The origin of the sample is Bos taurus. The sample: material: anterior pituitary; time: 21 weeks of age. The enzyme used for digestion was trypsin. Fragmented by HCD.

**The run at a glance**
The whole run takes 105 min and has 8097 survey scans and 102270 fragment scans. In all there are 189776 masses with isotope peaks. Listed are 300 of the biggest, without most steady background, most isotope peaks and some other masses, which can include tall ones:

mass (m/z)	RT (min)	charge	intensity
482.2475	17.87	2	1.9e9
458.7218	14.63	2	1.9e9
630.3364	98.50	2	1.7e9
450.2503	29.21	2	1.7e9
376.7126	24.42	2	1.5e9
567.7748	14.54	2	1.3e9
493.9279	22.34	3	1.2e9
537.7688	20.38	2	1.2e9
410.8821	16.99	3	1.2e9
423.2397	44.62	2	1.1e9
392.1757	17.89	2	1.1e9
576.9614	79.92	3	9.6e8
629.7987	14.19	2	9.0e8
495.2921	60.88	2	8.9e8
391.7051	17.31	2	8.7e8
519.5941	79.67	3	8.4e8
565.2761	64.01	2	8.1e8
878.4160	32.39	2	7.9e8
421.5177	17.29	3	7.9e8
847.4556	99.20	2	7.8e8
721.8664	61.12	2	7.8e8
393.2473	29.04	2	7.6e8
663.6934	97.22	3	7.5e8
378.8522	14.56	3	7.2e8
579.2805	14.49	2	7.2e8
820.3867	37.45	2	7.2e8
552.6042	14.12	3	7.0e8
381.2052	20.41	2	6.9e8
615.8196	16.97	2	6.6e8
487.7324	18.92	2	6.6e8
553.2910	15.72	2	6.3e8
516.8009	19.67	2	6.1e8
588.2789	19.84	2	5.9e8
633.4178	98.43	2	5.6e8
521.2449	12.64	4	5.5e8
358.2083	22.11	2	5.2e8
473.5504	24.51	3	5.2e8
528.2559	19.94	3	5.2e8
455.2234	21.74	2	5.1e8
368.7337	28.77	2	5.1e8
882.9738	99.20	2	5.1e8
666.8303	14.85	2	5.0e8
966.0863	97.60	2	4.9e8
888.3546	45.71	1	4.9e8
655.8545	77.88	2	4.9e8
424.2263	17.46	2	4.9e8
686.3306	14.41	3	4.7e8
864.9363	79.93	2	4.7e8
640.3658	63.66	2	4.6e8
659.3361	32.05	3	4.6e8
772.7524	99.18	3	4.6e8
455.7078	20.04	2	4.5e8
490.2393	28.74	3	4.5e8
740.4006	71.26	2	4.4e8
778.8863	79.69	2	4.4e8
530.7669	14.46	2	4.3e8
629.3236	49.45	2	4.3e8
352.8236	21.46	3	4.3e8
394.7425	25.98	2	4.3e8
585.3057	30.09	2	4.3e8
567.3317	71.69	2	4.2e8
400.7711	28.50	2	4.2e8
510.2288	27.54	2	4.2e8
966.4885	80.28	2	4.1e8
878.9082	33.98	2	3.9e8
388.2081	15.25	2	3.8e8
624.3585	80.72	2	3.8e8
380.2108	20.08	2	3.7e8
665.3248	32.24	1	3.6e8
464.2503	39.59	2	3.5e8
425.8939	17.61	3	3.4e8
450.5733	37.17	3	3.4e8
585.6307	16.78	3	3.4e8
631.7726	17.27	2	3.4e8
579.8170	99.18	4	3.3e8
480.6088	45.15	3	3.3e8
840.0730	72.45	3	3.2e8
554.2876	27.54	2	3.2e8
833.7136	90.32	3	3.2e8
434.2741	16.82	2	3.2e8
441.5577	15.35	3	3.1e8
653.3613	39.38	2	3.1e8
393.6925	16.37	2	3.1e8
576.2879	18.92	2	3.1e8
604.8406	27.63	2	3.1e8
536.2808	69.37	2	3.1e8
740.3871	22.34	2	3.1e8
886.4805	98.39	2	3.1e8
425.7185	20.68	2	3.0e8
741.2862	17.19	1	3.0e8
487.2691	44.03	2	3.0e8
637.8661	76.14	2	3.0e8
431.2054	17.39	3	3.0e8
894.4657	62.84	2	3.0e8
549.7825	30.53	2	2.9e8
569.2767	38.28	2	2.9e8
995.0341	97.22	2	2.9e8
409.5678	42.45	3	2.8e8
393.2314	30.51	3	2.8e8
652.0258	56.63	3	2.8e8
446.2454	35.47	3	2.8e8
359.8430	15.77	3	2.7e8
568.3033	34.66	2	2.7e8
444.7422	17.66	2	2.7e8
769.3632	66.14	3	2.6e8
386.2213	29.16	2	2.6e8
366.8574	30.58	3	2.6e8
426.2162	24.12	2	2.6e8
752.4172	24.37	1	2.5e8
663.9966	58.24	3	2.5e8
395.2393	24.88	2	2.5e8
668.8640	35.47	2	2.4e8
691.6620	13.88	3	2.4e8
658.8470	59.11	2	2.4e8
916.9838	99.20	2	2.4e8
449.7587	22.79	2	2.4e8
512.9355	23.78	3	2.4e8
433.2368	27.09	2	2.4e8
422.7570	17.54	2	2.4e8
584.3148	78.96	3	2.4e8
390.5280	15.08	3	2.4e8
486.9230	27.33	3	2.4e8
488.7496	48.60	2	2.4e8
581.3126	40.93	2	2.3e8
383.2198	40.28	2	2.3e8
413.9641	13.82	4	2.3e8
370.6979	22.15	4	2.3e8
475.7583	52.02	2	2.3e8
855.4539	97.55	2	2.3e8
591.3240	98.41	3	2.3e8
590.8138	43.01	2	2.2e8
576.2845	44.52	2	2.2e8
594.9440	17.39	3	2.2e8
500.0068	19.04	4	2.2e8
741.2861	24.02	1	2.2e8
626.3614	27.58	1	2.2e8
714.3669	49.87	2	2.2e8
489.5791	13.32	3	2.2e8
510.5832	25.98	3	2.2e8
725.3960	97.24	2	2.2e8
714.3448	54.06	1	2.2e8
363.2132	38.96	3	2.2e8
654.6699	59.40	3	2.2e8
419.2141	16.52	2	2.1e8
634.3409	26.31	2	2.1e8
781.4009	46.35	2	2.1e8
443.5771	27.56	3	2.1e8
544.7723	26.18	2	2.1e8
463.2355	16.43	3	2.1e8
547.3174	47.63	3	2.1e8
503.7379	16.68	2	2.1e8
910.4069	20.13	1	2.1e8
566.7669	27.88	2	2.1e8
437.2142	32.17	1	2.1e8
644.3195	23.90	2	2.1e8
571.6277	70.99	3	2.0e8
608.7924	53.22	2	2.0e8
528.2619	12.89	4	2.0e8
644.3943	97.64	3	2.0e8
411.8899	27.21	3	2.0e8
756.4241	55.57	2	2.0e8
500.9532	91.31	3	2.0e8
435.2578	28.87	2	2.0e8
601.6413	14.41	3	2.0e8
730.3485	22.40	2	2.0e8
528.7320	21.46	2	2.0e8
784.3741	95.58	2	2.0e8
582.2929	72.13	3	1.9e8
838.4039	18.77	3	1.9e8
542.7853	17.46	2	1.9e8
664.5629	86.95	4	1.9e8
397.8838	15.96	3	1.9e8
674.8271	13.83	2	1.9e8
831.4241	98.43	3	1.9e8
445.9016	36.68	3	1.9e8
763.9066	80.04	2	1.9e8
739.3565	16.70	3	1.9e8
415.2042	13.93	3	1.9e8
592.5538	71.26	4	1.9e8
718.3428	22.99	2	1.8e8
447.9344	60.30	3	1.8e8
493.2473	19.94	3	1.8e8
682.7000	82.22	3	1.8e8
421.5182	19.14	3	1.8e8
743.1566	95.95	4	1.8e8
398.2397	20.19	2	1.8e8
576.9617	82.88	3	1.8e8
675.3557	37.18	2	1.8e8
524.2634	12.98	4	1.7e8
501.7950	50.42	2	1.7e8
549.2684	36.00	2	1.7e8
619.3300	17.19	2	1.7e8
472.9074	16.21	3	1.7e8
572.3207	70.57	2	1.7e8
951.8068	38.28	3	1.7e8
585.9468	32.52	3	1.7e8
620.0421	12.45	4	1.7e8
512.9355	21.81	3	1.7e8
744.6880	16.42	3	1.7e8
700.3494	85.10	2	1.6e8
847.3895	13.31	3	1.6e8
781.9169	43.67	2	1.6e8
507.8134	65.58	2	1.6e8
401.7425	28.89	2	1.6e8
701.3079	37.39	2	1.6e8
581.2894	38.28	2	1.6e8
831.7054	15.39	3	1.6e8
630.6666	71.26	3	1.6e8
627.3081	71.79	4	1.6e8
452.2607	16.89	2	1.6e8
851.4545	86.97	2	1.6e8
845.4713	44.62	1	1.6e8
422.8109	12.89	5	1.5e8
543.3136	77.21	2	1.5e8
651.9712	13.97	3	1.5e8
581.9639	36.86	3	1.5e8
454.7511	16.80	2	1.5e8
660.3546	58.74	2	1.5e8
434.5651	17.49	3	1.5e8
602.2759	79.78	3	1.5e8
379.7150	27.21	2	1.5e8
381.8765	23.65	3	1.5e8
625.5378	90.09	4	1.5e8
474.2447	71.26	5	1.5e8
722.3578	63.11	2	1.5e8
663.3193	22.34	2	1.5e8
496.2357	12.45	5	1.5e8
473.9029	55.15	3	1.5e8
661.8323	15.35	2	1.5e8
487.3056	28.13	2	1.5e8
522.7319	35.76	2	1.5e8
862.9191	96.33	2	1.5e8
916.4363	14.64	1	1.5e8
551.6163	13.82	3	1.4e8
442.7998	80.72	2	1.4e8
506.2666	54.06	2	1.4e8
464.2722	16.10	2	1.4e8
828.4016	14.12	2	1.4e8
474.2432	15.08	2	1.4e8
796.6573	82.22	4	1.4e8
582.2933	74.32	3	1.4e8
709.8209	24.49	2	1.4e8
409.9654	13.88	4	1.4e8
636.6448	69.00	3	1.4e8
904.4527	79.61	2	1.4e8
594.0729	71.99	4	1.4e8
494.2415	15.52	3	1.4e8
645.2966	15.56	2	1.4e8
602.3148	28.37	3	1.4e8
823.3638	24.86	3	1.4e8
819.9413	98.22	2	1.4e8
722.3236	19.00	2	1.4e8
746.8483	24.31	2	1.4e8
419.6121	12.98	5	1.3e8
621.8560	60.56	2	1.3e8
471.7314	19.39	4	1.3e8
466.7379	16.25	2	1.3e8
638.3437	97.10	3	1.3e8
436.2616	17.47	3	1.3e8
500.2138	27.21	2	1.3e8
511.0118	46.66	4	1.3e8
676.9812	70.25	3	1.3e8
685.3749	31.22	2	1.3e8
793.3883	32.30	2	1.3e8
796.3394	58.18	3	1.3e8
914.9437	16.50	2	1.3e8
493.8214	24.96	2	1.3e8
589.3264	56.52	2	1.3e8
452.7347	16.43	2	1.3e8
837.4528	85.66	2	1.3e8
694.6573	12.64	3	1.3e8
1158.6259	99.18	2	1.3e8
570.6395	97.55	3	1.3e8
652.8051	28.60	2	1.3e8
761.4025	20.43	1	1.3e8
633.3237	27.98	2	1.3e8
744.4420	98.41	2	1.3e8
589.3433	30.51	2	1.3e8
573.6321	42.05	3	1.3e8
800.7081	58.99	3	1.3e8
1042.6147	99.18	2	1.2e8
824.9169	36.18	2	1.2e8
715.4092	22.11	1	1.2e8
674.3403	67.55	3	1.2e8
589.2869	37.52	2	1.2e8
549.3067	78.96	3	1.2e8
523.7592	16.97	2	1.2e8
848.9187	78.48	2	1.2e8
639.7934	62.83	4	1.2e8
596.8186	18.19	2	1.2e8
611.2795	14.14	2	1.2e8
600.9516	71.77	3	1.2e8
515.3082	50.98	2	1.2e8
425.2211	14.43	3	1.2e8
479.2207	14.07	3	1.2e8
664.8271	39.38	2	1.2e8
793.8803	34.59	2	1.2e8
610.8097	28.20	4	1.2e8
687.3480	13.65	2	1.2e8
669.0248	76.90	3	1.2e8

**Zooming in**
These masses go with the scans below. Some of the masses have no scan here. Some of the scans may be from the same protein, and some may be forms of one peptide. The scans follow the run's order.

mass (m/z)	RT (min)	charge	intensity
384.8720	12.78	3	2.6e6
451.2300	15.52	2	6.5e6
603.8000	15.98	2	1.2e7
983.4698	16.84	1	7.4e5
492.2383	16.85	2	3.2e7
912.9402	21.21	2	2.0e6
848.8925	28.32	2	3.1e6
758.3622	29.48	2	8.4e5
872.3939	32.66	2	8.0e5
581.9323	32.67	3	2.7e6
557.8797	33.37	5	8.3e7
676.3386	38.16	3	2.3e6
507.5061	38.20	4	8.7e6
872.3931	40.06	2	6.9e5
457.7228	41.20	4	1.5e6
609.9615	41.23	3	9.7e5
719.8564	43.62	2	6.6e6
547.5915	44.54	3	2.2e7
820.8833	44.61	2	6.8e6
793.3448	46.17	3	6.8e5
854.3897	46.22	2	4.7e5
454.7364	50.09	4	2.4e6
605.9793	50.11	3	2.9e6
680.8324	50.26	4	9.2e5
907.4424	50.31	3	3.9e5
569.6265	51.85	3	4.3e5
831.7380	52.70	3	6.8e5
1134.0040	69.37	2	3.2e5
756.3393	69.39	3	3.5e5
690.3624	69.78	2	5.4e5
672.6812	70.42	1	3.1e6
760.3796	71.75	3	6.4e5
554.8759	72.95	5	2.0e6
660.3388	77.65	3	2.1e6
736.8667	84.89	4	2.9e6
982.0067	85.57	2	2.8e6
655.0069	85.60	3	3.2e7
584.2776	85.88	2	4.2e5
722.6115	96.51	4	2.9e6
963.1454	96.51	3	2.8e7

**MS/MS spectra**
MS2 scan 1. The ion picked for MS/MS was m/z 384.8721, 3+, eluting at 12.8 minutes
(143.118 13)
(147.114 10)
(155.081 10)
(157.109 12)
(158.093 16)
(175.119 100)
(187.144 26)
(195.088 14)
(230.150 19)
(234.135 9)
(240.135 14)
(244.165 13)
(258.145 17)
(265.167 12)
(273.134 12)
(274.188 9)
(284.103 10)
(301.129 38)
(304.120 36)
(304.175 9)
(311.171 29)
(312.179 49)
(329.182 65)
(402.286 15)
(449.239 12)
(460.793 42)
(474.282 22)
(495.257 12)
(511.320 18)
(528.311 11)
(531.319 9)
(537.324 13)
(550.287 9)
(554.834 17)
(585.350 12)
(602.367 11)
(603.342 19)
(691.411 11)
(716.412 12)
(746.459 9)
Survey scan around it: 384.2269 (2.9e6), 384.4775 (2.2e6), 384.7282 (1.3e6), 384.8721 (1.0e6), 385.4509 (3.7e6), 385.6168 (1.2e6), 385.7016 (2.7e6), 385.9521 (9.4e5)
Peptide call: RFLGETHHR
Match confidence: 99%
Other candidates: nothing close
Source protein: Secretogranin-1 (CHGB, P23389)
Peak assignments: 157.109 y1-H2O; 158.093 y1-NH3; 175.119 y1; 304.175 b2; 312.179 y2; 449.239 y3; 474.282 b4; 550.287 y4

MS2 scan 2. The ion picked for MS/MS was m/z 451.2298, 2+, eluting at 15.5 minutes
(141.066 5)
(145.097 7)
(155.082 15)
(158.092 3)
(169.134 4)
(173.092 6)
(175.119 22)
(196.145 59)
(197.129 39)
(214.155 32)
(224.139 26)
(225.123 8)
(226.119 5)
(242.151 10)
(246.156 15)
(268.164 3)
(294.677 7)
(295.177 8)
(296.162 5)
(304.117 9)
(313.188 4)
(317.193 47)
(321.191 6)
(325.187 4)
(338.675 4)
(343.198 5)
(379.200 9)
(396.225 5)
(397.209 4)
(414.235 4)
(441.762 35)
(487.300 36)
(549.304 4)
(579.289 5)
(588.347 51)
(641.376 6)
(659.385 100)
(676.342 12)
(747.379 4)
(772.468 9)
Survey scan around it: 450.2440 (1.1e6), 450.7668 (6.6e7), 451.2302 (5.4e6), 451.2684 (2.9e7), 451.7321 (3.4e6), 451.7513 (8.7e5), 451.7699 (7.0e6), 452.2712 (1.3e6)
Peptide call: GPAPGPSYR
Match confidence: 90%
Other candidates: nothing close
Source protein: Secretogranin-1 (CHGB, P23389)
Peak assignments: 155.082 b2; 158.092 y1-NH3; 175.119 y1; 226.119 b3; 338.675 y6++; 579.289 y5; 676.342 y6; 747.379 y7

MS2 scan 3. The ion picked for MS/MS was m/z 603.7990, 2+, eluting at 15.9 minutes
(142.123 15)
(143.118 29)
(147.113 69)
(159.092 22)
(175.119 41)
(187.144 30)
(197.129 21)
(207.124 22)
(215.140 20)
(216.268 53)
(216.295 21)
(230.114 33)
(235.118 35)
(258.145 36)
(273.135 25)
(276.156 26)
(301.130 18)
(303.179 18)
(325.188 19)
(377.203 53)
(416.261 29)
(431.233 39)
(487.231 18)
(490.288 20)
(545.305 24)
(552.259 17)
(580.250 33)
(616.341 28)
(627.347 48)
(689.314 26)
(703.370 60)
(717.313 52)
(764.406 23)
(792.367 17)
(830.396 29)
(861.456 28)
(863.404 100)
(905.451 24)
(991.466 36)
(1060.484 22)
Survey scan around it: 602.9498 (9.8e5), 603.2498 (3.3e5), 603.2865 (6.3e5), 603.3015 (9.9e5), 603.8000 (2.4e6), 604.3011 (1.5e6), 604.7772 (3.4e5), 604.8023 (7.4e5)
Peptide call: (pyro)-QYAPHHITEK
Match confidence: 99%
Other candidates: nothing close
Source protein: Secretogranin-1 (CHGB, P23389)
Peak assignments: 147.113 y1; 258.145 y2-H2O; 276.156 y2; 377.203 y3; 431.233 y7++; 490.288 y4; 552.259 a5; 580.250 b5; 627.347 y5; 689.314 a6; 717.313 b6; 764.406 y6; 830.396 b7; 861.456 y7; 1060.484 b9

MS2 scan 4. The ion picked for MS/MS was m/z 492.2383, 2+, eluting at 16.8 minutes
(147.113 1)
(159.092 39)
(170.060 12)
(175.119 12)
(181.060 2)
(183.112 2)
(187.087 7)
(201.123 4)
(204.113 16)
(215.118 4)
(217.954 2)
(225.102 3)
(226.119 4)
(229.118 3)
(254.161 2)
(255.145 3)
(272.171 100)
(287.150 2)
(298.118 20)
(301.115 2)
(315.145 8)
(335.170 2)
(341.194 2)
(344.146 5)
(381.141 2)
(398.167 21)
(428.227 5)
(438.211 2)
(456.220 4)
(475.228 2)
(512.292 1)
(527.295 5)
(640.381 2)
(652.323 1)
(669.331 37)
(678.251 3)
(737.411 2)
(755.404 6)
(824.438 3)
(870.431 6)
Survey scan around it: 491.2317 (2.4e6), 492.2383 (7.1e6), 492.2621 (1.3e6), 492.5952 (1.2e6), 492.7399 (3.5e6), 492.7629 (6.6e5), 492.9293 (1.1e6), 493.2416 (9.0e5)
Peptide call: WQPQGDPR
Match confidence: 90%
Other candidates: nothing close
Source protein: Secretogranin-1 (CHGB, P23389)
Peak assignments: 159.092 W immonium; 175.119 y1; 226.119 internal QP; 254.161 y2-H2O; 255.145 y2-NH3; 272.171 y2; 287.150 a2; 298.118 b2-NH3; 301.115 internal QGD; 315.145 b2; 335.170 y6++; 398.167 internal PQGD; 669.331 y6
Probably co-isolated: RDPSPVSGPAHLSR, charge 3, m/z 492.60; its peaks: 456.220 b4; 512.292 y4; 737.411 y7; 824.438 y8

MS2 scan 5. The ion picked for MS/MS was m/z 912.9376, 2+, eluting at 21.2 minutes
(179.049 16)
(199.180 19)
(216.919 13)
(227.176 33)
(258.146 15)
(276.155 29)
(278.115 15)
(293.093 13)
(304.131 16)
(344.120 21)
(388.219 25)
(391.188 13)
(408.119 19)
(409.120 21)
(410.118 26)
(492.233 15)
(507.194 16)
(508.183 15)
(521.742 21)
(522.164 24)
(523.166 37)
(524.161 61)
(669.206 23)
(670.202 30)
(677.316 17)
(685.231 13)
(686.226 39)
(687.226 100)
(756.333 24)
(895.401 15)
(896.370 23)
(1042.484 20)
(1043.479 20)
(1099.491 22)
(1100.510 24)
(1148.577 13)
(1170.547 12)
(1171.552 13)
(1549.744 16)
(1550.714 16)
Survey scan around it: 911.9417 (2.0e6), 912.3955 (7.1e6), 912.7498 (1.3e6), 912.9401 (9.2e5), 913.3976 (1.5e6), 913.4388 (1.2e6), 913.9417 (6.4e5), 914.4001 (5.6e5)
Peptide call: ARGGEAAAYSTLGQTDEK
Match confidence: 60%
Other candidates: nothing close
Source protein: Secretogranin-1 (CHGB, P23389), if the peptide is right
Peak assignments: 258.146 y2-H2O; 276.155 y2; 391.188 y3; 492.233 y4; 677.316 y6; 1148.577 b12; 1549.744 b16

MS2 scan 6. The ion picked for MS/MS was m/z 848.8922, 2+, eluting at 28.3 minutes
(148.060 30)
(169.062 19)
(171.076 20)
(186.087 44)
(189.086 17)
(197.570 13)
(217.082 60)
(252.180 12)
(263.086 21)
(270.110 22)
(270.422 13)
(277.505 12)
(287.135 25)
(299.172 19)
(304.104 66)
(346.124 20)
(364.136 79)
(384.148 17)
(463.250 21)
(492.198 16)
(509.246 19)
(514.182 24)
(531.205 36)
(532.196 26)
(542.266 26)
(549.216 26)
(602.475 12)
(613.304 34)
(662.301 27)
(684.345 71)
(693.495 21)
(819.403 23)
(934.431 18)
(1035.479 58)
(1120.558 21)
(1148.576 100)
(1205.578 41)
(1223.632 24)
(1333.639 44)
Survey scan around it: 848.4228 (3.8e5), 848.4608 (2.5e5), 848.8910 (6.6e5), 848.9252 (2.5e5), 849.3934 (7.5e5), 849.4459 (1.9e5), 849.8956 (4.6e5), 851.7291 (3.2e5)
Peptide call: ARGGEAAAYSTLGQTDE
Match confidence: 99%
Other candidates: nothing close
Source protein: Secretogranin-1 (CHGB, P23389)
Peak assignments: 148.060 y1; 171.076 internal ST-H2O; 186.087 internal GQ; 189.086 internal ST; 217.082 internal TD; 263.086 y2; 287.135 internal GQT; 299.172 internal LGQ; 346.124 y3-H2O; 364.136 y3; 492.198 y4; 509.246 b11-H2O++; 531.205 y5-H2O; 532.196 y5-NH3; 542.266 b6; 549.216 y5; 613.304 b7; 662.301 y6; 684.345 b8; 934.431 b10; 1035.479 b11; 1148.576 b12; 1205.578 b13; 1333.639 b14

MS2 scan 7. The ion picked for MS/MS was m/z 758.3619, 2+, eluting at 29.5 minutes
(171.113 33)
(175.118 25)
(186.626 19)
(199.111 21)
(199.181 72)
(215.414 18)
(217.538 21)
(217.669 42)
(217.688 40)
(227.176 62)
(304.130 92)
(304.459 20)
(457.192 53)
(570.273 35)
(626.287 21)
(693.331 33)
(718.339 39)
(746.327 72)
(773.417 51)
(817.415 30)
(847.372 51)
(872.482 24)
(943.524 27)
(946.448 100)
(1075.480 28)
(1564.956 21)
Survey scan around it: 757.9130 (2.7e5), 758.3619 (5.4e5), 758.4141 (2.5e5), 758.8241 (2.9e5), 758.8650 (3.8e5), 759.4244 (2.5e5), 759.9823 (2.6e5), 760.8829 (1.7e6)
Peptide call: TPEEIVTPSEEER
Match confidence: 99%
Other candidates: nothing close
Source protein: Ankyrin 2 (ANK2, A0AAA9T728)
Peak assignments: 171.113 a2; 175.118 y1; 199.111 b2; 457.192 b4; 570.273 b5; 746.327 y6; 847.372 y7; 946.448 y8

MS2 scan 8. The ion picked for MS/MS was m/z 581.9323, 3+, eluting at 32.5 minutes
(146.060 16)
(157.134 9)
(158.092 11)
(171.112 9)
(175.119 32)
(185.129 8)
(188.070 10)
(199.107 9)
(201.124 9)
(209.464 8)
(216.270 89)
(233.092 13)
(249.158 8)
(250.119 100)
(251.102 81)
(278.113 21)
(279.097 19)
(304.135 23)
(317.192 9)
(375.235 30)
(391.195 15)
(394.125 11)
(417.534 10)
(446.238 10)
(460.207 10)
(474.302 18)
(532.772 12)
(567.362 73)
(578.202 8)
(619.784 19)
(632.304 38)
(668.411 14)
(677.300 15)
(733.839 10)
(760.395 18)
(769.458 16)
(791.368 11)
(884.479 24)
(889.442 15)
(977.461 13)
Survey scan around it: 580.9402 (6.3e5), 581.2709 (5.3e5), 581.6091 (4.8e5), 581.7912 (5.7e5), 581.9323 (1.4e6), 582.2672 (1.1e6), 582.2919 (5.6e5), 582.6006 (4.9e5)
Peptide call: NYLDYGEEKGEEAAR
Match confidence: 99%
Other candidates: nothing close
Source protein: Secretogranin-1 (CHGB, P23389)
Peak assignments: 158.092 y1-NH3; 175.119 y1; 250.119 a2; 278.113 b2; 317.192 y3; 391.195 b3; 446.238 y4; 619.784 y11++; 632.304 y6; 677.300 y12++; 733.839 y13++; 760.395 y7; 889.442 y8

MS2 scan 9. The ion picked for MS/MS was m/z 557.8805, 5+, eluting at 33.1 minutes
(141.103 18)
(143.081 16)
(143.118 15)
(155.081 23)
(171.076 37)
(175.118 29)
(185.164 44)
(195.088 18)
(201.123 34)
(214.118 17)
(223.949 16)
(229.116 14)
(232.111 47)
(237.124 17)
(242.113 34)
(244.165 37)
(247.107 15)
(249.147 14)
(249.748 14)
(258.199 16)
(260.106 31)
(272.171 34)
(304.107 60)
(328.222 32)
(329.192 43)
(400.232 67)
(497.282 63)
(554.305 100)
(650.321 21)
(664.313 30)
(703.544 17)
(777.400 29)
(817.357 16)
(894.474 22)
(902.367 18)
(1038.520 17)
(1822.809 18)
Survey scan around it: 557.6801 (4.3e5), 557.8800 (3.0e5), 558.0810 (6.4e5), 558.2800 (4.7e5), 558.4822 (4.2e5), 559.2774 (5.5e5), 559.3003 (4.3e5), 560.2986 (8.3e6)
Peptide call: DENIYRERLPHYFPVDSPGPAGPR with an M+3 precursor
Match confidence: 85%
Other candidates: nothing close
Source protein: Mono-ADP ribosylhydrolase 1 (MACROD1, A0A3Q1M2P0)
Peak assignments: 175.118 y1; 242.113 internal SPG; 249.147 y5++; 272.171 y2; 329.192 y3; 400.232 y4; 497.282 y5; 554.305 y6

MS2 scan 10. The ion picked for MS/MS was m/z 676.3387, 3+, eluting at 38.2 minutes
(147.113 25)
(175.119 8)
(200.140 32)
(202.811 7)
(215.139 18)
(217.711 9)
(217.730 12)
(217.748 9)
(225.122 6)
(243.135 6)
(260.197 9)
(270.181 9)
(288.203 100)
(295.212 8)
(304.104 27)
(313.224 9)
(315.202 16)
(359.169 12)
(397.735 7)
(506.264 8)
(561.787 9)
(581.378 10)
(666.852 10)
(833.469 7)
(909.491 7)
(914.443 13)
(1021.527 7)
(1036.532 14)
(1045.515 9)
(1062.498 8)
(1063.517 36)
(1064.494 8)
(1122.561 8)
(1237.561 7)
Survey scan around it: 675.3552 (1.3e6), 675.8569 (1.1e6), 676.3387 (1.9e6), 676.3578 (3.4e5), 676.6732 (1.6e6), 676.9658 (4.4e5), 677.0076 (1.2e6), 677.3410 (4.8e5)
Peptide call: AKLDSFQDTGMDHHALLK
Match confidence: 99%
Other candidates: nothing close
Source protein: Nucleobindin 2 (NUCB2, F6Q8A8)
Peak assignments: 147.113 y1; 200.140 b2; 260.197 y2; 295.212 b3-H2O; 313.224 b3; 561.787 y10++; 581.378 y5; 833.469 y7; 914.443 y16++; 1021.527 y9; 1063.517 b10

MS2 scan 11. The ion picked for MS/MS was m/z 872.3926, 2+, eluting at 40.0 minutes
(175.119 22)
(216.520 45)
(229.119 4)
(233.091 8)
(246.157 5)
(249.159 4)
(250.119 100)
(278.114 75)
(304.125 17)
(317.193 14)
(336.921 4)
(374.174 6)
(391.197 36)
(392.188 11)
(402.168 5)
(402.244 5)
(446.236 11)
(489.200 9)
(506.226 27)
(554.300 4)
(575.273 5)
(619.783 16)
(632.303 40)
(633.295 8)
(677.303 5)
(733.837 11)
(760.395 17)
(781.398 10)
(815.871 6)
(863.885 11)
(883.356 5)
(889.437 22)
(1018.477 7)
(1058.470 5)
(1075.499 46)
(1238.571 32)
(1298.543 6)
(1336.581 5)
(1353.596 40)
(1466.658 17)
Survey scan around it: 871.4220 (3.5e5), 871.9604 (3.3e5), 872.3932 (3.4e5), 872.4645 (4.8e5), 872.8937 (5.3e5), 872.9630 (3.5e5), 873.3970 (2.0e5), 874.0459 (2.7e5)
Same neutral mass as scan 8, at another charge, but 8 min later. The peaks in common include scan 8's y3, y4, y6, y7, y8, y11++, y12++ and y13++.
Peptide call: NYLDYGEEKGEEAAR
Match confidence: 99%
Other candidates: nothing close
Source protein: Secretogranin-1 (CHGB, P23389)
Peak assignments: 175.119 y1; 229.119 internal LD; 246.157 y2; 250.119 a2; 278.114 b2; 317.193 y3; 374.174 b3-NH3; 391.197 b3; 446.236 y4; 489.200 b4-NH3; 506.226 b4; 575.273 y5; 619.783 y11++; 632.303 y6; 677.303 y12++; 733.837 y13++; 760.395 y7; 863.885 precursor-NH3++; 889.437 y8; 1018.477 y9; 1058.470 y10-NH3; 1075.499 y10; 1238.571 y11; 1298.543 b11; 1336.581 y12-NH3; 1353.596 y12; 1466.658 y13

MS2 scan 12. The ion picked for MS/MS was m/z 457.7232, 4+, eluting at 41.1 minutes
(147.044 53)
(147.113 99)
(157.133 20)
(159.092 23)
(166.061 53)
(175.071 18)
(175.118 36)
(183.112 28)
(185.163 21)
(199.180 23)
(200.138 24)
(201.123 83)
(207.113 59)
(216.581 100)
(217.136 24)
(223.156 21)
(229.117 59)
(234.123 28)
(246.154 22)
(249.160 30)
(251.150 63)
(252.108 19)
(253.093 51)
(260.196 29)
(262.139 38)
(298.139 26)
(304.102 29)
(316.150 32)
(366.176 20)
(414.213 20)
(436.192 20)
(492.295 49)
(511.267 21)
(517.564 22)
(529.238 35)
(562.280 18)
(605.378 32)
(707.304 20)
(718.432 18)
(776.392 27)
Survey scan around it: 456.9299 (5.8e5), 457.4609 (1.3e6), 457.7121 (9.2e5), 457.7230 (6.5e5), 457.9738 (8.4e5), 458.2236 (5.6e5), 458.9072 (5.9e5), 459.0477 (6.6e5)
Peptide call: LDSFQDTGMDHHALLK
Match confidence: 90%
Other candidates: nothing close
Source protein: Nucleobindin 2 (NUCB2, F6Q8A8)
Peak assignments: 147.113 y1; 201.123 a2; 229.117 b2; 260.196 y2; 298.139 b3-H2O; 316.150 b3; 511.267 y9++; 718.432 y6

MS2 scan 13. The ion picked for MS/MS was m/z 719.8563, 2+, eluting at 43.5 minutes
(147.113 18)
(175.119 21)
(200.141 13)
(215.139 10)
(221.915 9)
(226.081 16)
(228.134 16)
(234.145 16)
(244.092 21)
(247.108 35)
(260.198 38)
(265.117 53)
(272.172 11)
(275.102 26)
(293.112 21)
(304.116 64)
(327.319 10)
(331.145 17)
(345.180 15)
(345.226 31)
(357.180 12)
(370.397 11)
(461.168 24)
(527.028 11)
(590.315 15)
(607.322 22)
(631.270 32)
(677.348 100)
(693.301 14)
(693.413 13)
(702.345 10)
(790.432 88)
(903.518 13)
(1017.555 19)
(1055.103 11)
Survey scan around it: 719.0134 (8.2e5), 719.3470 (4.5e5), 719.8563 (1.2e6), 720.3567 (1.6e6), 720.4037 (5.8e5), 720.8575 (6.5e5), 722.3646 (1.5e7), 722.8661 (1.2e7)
Peptide call: EYENLISVQESK
Match confidence: 99%
Other candidates: nothing close
Source protein: Nucleobindin 2 (NUCB2, F6Q8A8)
Peak assignments: 147.113 y1; 200.141 internal NL-CO; 226.081 internal EN-H2O; 228.134 internal NL; 234.145 y2; 244.092 internal EN; 265.117 a2; 275.102 b2-H2O; 293.112 b2; 345.180 y3-H2O; 357.180 internal ENL; 590.315 y5; 631.270 b5-H2O; 677.348 y6; 790.432 y7; 903.518 y8; 1017.555 y9

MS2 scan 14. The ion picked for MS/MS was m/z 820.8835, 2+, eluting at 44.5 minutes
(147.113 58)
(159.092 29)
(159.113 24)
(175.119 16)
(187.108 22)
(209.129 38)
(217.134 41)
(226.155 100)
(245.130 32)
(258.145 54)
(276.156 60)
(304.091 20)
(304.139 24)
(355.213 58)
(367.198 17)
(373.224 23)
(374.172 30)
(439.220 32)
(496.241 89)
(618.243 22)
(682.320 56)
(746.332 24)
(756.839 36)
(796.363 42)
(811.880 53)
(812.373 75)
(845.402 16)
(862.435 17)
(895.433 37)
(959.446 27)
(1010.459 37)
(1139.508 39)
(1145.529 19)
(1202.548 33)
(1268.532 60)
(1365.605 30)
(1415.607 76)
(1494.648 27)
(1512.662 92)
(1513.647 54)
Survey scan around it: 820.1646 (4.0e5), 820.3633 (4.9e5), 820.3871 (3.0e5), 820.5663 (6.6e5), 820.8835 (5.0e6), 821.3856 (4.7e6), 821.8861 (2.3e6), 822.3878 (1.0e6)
Peptide call: KPFEEDVNWGYEK
Match confidence: 99%
Other candidates: nothing close
Source protein: Secretogranin-1 (CHGB, P23389)
Peak assignments: 147.113 y1; 159.092 W immonium; 209.129 b2-NH3; 217.134 internal PF-CO; 226.155 b2; 245.130 internal PF; 258.145 y2-H2O; 276.156 y2; 355.213 b3-H2O; 373.224 b3; 374.172 internal PFE; 439.220 y3; 496.241 y4; 618.243 internal PFEED; 682.320 y5; 746.332 b6; 756.839 y12++; 796.363 y6; 811.880 precursor-H2O++; 812.373 precursor-NH3++; 845.402 b7; 895.433 y7; 959.446 b8; 1010.459 y8; 1139.508 y9; 1145.529 b9; 1202.548 b10; 1268.532 y10; 1365.605 b11; 1415.607 y11; 1494.648 b12; 1512.662 y12

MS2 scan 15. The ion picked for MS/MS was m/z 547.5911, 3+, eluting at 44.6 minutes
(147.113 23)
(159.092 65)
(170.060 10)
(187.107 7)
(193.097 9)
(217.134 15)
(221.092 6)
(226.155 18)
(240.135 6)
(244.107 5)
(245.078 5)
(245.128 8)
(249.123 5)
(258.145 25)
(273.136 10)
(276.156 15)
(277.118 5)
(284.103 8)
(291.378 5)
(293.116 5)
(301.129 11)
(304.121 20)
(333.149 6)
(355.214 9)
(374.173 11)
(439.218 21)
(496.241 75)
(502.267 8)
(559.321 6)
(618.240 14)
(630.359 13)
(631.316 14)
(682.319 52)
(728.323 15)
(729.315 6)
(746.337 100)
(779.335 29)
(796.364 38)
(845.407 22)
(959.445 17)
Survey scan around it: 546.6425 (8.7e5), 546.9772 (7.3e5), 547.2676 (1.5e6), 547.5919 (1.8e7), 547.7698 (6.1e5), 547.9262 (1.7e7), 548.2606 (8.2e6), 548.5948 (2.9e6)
The same neutral mass as scan 14, at another charge and at about the same time. The peaks in common include that scan's b7, b8, y1, y2, y3, y4, y5 and y6.
Peptide call: KPFEEDVNWGYEK
Match confidence: 99%
Other candidates: nothing close
Source protein: Secretogranin-1 (CHGB, P23389)
Peak assignments: 147.113 y1; 159.092 W immonium; 193.097 internal GY-CO; 217.134 internal PF-CO; 221.092 internal GY; 226.155 b2; 244.107 internal WG; 245.078 internal ED; 245.128 internal PF; 249.123 internal FE-CO; 258.145 y2-H2O; 273.136 internal NW-CO; 276.156 y2; 277.118 internal FE; 293.116 internal YE; 301.129 internal NW; 333.149 y5-NH3++; 355.214 b3-H2O; 374.173 internal PFE; 439.218 y3; 496.241 y4; 502.267 b4; 618.240 internal PFEED; 631.316 b5; 682.319 y5; 728.323 b6-H2O; 729.315 b6-NH3; 746.337 b6; 779.335 y6-NH3; 796.364 y6; 845.407 b7; 959.445 b8

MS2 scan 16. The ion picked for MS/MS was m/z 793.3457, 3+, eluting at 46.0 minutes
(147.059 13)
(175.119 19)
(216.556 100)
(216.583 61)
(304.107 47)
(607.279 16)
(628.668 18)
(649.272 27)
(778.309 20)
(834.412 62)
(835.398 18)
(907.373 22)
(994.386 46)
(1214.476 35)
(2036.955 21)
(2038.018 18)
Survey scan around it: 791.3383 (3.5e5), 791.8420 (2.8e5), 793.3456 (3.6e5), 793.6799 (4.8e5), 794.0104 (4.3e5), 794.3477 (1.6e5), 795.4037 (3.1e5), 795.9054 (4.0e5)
Peptide call: HGLSPDLNMAQGYSEESEEER
Match confidence: 90%
Other candidates: nothing close
Source protein: Secretogranin-1 (CHGB, P23389)
Peak assignments: 175.119 y1; 607.279 b6; 649.272 y5; 778.309 y6; 834.412 b8; 907.373 y7; 994.386 y8; 1214.476 y10

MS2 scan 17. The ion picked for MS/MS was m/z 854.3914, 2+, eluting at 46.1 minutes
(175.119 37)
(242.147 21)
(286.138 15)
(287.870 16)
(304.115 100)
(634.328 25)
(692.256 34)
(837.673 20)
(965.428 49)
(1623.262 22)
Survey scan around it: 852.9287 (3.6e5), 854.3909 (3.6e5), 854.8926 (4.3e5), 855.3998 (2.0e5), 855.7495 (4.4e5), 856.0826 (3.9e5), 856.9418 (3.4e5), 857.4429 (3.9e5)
Peptide call: AGIDGESIGNC(cam)PFSQR
Match confidence: 90%
Other candidates: nothing close
Source protein: Chloride intracellular channel protein 5 (CLIC5, P35526)
Peak assignments: 175.119 y1; 242.147 b3; 286.138 internal GID; 634.328 y5; 965.428 y8

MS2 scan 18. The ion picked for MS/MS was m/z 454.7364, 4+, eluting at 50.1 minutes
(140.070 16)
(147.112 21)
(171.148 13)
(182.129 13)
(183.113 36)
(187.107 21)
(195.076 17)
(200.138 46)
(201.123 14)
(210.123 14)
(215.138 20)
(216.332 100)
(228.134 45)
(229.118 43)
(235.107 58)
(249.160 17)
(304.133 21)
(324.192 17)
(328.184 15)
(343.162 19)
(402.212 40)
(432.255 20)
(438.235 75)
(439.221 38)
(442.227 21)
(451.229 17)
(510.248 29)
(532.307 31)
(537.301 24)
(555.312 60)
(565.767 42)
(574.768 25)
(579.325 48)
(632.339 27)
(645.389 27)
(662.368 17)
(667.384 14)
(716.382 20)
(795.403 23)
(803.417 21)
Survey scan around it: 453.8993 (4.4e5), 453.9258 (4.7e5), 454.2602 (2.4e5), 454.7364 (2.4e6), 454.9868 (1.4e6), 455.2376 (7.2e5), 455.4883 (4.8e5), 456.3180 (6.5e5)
Peptide call: QVIDVLETDSHFREK
Match confidence: 99%
Other candidates: nothing close
Source protein: Nucleobindin 2 (NUCB2, F6Q8A8)
Peak assignments: 147.112 y1; 200.138 a2; 201.123 internal ID-CO; 210.123 b2-H2O; 228.134 b2; 229.118 internal ID; 324.192 b3-NH3; 328.184 internal VID; 402.212 y6++; 432.255 y3; 438.235 b4-H2O; 439.221 b4-NH3; 510.248 y8++; 537.301 b5-H2O; 555.312 b5; 565.767 y9-H2O++; 574.768 y9++; 579.325 y4; 716.382 y5; 803.417 y6

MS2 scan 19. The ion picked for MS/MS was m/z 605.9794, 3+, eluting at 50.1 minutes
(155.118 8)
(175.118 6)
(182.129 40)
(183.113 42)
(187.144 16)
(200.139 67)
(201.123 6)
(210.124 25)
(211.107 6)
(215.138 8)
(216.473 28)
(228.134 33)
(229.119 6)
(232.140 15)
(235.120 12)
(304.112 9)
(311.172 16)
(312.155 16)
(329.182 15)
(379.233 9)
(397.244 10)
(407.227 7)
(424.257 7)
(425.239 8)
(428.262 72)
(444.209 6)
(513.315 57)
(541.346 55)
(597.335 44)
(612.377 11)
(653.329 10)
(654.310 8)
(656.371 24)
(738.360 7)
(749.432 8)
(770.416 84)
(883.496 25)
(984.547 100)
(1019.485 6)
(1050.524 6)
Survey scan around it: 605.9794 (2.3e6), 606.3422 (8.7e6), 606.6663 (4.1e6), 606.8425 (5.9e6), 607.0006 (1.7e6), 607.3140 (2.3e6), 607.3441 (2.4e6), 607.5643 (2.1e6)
Peptide call: QVIDVLETDSHFREK
Match confidence: 60%
Other candidates: nothing close
Source protein: Nucleobindin 2 (NUCB2, F6Q8A8), if the peptide is right
Peak assignments: 200.139 a2; 210.124 b2-H2O; 211.107 b2-NH3; 228.134 b2; 738.360 y12++; 1019.485 y8
Probably co-isolated: QVTINDLPVGR, charge 2, m/z 606.34; its peaks: 175.118 y1; 232.140 y2; 329.182 b3; 428.262 y4; 541.346 y5; 656.371 y6; 770.416 y7; 883.496 y8; 984.547 y9

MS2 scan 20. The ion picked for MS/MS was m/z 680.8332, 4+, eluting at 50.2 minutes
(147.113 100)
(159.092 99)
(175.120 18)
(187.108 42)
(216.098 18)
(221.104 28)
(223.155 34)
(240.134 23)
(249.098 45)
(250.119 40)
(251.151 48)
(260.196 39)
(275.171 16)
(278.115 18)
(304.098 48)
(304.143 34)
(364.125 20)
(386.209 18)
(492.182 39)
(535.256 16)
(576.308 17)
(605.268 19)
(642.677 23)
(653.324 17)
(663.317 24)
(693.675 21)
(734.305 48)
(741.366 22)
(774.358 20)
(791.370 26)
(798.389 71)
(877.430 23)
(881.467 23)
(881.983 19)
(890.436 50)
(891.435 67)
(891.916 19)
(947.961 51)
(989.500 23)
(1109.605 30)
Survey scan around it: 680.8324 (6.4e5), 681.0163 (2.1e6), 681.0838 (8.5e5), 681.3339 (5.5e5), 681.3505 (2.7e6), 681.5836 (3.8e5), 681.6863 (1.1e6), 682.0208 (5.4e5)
Peptide call: (pyro)-QHDQLEAQKLEYHQVVQQMEQK
Match confidence: 99%
Other candidates: nothing close
Source protein: Nucleobindin 2 (NUCB2, F6Q8A8)
Peak assignments: 147.113 y1; 221.104 a2; 249.098 b2; 275.171 y2; 364.125 b3; 492.182 b4; 535.256 y4; 605.268 b5; 663.317 y5; 734.305 b6; 791.370 y6; 890.436 y7; 989.500 y8

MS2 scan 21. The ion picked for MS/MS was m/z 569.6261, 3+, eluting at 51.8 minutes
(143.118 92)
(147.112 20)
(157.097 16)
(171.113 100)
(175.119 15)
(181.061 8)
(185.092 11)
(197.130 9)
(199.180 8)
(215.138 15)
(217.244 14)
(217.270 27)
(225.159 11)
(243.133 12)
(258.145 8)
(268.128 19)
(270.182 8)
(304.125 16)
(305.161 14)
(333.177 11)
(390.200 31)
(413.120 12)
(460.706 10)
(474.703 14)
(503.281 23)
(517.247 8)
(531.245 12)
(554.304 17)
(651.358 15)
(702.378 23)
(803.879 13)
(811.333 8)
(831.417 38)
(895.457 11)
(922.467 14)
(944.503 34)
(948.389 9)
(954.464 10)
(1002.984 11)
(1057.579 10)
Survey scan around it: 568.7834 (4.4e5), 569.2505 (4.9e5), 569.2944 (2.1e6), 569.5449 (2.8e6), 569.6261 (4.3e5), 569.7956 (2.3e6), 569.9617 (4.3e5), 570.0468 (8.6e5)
Peptide call: LPHYFPVDSPGPAGPR
Match confidence: 60%
Other candidates: nothing close
Source protein: Mono-ADP ribosylhydrolase 1 (MACROD1, A0A3Q1M2P0), if the peptide is right
Peak assignments: 175.119 y1; 554.304 y6; 651.358 y7

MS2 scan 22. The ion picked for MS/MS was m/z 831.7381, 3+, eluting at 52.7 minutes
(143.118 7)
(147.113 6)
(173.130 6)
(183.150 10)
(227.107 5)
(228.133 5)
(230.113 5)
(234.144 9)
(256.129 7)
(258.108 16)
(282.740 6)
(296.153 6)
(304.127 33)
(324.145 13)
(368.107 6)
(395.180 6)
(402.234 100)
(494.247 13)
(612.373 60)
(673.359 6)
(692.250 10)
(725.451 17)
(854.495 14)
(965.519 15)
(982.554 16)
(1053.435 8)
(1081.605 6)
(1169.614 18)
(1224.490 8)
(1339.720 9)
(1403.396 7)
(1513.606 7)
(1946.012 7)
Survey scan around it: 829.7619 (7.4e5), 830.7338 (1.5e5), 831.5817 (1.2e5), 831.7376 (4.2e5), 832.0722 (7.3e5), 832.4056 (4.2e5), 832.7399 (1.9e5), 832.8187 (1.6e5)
Peptide call: NGPGFHNDVDGNSTVQEIPIPASK
Match confidence: 90%
Other candidates: nothing close
Source protein: FUBP3 protein (FUBP3, A6QP83)
Peak assignments: 147.113 y1; 228.133 internal VQ; 230.113 internal QE-CO; 234.144 y2; 256.129 internal PAS; 258.108 internal QE; 402.234 y4; 612.373 y6; 725.451 y7; 854.495 y8; 965.519 y9-NH3; 982.554 y9; 1053.435 b10; 1081.605 y10; 1224.490 b12

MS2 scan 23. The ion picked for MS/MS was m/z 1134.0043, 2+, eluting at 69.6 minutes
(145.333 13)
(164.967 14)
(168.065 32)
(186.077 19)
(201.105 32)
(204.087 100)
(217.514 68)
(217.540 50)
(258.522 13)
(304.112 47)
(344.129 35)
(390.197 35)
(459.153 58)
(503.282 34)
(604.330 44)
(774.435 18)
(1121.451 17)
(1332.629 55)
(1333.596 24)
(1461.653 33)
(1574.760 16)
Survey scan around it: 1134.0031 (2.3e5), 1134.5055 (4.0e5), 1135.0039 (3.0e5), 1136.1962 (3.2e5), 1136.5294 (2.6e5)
Peptide call: PMDDSFLEGEEENGLTLNEK
Match confidence: 99%
Other candidates: nothing close
Source protein: Secretogranin-1 (CHGB, P23389)
Peak assignments: 201.105 a2; 344.129 b3; 390.197 y3; 459.153 b4; 503.282 y4; 604.330 y5; 774.435 y7; 1121.451 b10; 1332.629 y12; 1461.653 y13; 1574.760 y14

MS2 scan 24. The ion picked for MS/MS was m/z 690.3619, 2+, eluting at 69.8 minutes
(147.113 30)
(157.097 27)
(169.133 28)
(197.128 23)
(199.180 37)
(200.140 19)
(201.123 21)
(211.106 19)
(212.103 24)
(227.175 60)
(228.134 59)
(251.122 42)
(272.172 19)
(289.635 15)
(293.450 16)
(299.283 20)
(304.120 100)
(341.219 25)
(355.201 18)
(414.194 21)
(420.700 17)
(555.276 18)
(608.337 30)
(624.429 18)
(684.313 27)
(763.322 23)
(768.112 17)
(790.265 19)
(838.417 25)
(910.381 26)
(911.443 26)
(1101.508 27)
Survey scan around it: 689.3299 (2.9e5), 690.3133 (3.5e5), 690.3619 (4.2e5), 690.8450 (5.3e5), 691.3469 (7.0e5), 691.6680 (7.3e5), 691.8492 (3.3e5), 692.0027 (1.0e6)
Peptide call: LNLQNLESSFSK
Match confidence: 99%
Other candidates: nothing close
Source protein: Ankyrin repeat and LEM domain-containing protein 2 (ANKLE2, E1BFD1)
Peak assignments: 147.113 y1; 200.140 a2; 211.106 b2-NH3; 228.134 b2; 341.219 b3; 555.276 y5; 684.313 y6; 911.443 y8

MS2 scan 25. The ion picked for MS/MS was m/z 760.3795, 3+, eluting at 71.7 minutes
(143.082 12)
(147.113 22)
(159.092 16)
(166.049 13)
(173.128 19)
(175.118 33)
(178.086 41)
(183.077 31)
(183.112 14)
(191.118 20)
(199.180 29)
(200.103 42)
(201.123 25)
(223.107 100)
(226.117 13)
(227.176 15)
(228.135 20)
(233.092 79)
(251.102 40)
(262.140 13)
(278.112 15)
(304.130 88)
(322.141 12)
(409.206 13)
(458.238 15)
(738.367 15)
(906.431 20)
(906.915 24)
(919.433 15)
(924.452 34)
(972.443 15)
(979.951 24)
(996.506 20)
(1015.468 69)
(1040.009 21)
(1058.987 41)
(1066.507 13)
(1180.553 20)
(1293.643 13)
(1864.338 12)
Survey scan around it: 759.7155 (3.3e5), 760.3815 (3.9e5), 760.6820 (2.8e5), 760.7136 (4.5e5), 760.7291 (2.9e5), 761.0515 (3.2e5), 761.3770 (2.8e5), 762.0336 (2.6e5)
Peptide call: AQSGEEDLRSPISGLTVEFDK with an M+1 precursor
Match confidence: 90%
Other candidates: nothing close
Source protein: Ankyrin repeat and LEM domain-containing protein 2 (ANKLE2, E1BFD1)
Peak assignments: 147.113 y1; 183.077 b2-NH3; 200.103 b2; 262.140 y2; 409.206 y3; 738.367 y6; 996.506 y18++; 1040.009 y19++; 1066.507 b20++

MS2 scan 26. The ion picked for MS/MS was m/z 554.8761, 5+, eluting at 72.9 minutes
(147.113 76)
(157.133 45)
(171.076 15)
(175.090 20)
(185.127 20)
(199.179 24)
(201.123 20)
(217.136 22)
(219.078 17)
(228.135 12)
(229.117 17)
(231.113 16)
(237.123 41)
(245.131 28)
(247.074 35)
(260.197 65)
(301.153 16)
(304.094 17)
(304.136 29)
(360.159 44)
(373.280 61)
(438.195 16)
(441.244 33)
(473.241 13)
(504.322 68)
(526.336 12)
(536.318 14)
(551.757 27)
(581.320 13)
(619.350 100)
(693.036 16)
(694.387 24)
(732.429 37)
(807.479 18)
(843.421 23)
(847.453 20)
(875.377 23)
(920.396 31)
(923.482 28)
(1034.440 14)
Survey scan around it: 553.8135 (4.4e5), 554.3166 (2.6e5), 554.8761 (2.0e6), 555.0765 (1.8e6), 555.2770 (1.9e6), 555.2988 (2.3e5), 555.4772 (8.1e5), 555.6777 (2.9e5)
Peptide call: QFDHLNHLNPDKFESTDLDMLIK
Match confidence: 90%
Other candidates: nothing close
Source protein: Nucleobindin 2 (NUCB2, F6Q8A8)
Peak assignments: 147.113 y1; 201.123 internal DL-CO; 217.136 internal ML-CO; 219.078 internal DM-CO; 228.135 internal LN; 229.117 internal DL; 245.131 internal ML; 247.074 internal DM; 260.197 y2; 360.159 internal LDM; 373.280 y3; 438.195 b7-NH3++; 473.241 internal LDML; 504.322 y4; 551.757 b9-NH3++; 619.350 y5; 732.429 y6; 847.453 y7; 875.377 b7-NH3

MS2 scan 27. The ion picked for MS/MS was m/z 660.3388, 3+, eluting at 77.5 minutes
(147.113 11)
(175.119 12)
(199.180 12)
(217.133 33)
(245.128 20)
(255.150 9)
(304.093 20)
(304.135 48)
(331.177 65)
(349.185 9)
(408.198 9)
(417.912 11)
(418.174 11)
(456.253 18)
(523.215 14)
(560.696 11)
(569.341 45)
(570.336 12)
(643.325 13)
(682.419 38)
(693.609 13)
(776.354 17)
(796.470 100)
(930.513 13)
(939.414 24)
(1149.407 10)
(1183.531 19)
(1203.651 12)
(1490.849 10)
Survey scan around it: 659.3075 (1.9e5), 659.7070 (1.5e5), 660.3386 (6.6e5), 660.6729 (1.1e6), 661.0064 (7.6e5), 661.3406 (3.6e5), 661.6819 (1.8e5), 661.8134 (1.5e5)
Peptide call: RLGELLNPFYDPSQW(ox)K
Match confidence: 70%
Other candidates: nothing close
Source protein: Secretogranin-1 (CHGB, P23389), if the peptide is right
Peak assignments: 147.113 y1; 217.133 internal PF-CO; 245.128 internal PF; 331.177 y2-H2O; 349.185 y2; 456.253 b4; 523.215 internal PFYD; 569.341 b5; 643.325 y5-H2O; 682.419 b6; 776.354 y6; 796.470 b7; 939.414 y7; 1183.531 y9; 1203.651 b10

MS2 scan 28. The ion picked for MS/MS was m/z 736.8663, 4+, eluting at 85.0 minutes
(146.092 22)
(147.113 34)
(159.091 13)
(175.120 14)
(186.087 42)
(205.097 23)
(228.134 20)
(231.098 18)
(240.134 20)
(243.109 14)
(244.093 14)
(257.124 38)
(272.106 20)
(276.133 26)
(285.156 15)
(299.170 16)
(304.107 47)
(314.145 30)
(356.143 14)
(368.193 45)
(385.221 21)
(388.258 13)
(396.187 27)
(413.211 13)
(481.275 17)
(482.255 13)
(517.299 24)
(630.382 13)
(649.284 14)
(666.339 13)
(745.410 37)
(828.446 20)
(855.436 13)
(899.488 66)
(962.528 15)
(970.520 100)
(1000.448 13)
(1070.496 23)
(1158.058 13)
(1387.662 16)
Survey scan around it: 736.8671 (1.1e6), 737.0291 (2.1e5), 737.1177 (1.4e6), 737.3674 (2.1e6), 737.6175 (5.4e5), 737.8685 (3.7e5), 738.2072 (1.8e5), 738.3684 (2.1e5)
Peptide call: none found

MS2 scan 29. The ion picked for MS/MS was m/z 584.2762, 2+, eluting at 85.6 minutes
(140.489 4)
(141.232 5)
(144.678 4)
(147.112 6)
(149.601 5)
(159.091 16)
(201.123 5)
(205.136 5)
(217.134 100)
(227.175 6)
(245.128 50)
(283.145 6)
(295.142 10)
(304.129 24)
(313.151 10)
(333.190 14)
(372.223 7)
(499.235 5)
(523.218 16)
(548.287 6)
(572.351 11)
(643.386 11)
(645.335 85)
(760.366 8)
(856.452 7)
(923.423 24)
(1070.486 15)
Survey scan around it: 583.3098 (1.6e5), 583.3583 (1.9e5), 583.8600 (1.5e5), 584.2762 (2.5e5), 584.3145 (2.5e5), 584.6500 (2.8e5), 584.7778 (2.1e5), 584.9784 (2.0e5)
Peptide call: PFYDPSQWK
Match confidence: 99%
Other candidates: nothing close
Source protein: Secretogranin-1 (CHGB, P23389)
Peak assignments: 147.112 y1; 159.091 W immonium; 217.134 a2; 245.128 b2; 295.142 internal PSQ-H2O; 313.151 internal PSQ; 333.190 y2; 523.218 b4; 548.287 y4; 645.335 y5; 760.366 y6; 923.423 y7; 1070.486 y8

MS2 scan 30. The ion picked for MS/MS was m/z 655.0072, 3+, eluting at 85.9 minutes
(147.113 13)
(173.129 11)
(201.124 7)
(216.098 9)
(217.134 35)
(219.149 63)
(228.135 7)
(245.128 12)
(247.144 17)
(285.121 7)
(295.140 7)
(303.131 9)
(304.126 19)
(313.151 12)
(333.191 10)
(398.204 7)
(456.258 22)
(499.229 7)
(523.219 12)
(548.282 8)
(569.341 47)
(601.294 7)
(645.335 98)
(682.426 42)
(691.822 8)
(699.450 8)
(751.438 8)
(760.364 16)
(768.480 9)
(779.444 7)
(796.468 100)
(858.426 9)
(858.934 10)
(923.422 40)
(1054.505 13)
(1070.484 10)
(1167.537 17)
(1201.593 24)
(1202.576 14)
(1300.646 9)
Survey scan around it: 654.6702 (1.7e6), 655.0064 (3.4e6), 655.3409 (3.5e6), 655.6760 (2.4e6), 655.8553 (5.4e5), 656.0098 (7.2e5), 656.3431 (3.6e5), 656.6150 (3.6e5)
Compared with scan 29, the neutral mass is about 795.46 Da heavier. Shared peaks include that scan's y1, y2, y4, y5, y6, y7 and y8.
Peptide call: RLGELLNPFYDPSQWK
Match confidence: 99%
Other candidates: nothing close
Source protein: Secretogranin-1 (CHGB, P23389)
Peak assignments: 147.113 y1; 216.098 internal SQ; 217.134 internal PF-CO; 228.135 internal LN; 245.128 internal PF; 295.140 internal PSQ-H2O; 313.151 internal PSQ; 333.191 y2; 456.258 b4; 499.229 internal PSQW; 523.219 internal PFYD; 548.282 y4; 569.341 b5; 645.335 y5; 682.426 b6; 760.364 y6; 779.444 b7-NH3; 796.468 b7; 923.422 y7; 1070.484 y8; 1167.537 y9

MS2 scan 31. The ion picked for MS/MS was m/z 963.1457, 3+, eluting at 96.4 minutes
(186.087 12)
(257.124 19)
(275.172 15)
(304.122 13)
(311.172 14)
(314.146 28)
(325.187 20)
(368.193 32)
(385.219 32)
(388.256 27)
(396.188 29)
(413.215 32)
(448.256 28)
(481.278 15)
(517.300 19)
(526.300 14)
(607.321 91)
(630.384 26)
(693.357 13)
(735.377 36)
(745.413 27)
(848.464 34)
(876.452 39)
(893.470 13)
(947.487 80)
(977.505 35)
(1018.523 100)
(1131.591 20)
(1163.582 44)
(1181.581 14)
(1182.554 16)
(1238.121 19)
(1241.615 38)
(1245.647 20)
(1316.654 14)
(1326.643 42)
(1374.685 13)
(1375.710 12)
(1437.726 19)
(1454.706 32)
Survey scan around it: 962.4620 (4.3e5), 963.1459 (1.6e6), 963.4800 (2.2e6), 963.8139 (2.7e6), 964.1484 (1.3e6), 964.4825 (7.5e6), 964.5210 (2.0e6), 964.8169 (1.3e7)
Peptide call: AGQGVLTEEEEKELENLAAMDLELQK
Match confidence: 99%
Other candidates: nothing close
Source protein: Secretogranin-1 (CHGB, P23389)
Peak assignments: 186.087 internal GQ; 257.124 b3; 275.172 y2; 314.146 b4; 385.219 a5; 388.256 y3; 396.188 b5-NH3; 413.215 b5; 517.300 y4; 526.300 b6; 630.384 y5; 745.413 y6; 876.452 y7; 947.487 y8; 1018.523 y9; 1181.581 y20++; 1238.121 y21++; 1245.647 y11; 1374.685 y12

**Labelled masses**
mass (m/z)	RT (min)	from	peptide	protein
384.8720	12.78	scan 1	RFLGETHHR	CHGB
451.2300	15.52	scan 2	GPAPGPSYR	CHGB
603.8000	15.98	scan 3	(pyro)-QYAPHHITEK	CHGB
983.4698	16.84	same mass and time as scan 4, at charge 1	WQPQGDPR	CHGB
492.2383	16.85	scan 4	WQPQGDPR	CHGB
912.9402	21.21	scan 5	ARGGEAAAYSTLGQTDEK (uncertain)	CHGB, if the peptide is right
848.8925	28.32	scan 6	ARGGEAAAYSTLGQTDE	CHGB
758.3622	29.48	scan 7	TPEEIVTPSEEER	ANK2
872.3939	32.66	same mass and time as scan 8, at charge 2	NYLDYGEEKGEEAAR	CHGB
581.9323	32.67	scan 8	NYLDYGEEKGEEAAR	CHGB
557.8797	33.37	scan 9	DENIYRERLPHYFPVDSPGPAGPR with an M+3 precursor	MACROD1
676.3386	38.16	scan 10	AKLDSFQDTGMDHHALLK	NUCB2
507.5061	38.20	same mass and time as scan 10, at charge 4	AKLDSFQDTGMDHHALLK	NUCB2
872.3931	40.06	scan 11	NYLDYGEEKGEEAAR	CHGB
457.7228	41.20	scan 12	LDSFQDTGMDHHALLK	NUCB2
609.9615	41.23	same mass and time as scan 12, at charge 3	LDSFQDTGMDHHALLK	NUCB2
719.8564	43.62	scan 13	EYENLISVQESK	NUCB2
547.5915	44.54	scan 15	KPFEEDVNWGYEK	CHGB
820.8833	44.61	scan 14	KPFEEDVNWGYEK	CHGB
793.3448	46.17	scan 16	HGLSPDLNMAQGYSEESEEER	CHGB
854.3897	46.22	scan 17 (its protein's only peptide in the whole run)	AGIDGESIGNC(cam)PFSQR	CLIC5 (rests on one peptide)
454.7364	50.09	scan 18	QVIDVLETDSHFREK	NUCB2
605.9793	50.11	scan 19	QVIDVLETDSHFREK (uncertain)	NUCB2, if the peptide is right
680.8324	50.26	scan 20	(pyro)-QHDQLEAQKLEYHQVVQQMEQK	NUCB2
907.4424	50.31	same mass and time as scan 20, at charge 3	(pyro)-QHDQLEAQKLEYHQVVQQMEQK	NUCB2
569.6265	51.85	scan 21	LPHYFPVDSPGPAGPR (uncertain)	MACROD1, if the peptide is right
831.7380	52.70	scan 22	NGPGFHNDVDGNSTVQEIPIPASK	FUBP3
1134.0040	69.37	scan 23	PMDDSFLEGEEENGLTLNEK	CHGB
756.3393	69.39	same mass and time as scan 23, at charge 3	PMDDSFLEGEEENGLTLNEK	CHGB
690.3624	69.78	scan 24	LNLQNLESSFSK	ANKLE2
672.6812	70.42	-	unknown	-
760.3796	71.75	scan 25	AQSGEEDLRSPISGLTVEFDK with an M+1 precursor	ANKLE2
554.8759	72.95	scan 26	QFDHLNHLNPDKFESTDLDMLIK	NUCB2
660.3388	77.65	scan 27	RLGELLNPFYDPSQW(ox)K (uncertain)	CHGB, if the peptide is right
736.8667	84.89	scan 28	unknown	-
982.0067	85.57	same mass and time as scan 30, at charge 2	RLGELLNPFYDPSQWK	CHGB
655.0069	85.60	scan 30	RLGELLNPFYDPSQWK	CHGB
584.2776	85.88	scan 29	PFYDPSQWK	CHGB
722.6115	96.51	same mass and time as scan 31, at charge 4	AGQGVLTEEEEKELENLAAMDLELQK	CHGB
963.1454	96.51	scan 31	AGQGVLTEEEEKELENLAAMDLELQK	CHGB

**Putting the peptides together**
- Scans 1, 2, 3, 4, 6, 8, 11, 14, 15, 16, 23, 29, 30 and 31: 12 peptides of Secretogranin-1 (CHGB, P23389). These scans cover residues 362-408, 410-418, 437-451, 454-461, 476-501, 510-529, 543-555 and 610-635 of its 646 residues. Scans 5 and 27 may belong here too.
- Scans 10, 12, 13, 18, 20 and 26: 6 peptides of Nucleobindin 2 (NUCB2, F6Q8A8). These scans cover residues 74-88, 134-174, 363-374 and 392-413 of its 429 residues. Scan 19 may belong here too.
- Scans 24 and 25: 2 peptides of Ankyrin repeat and LEM domain-containing protein 2 (ANKLE2, E1BFD1). These scans cover residues 726-758 of its 1017 residues.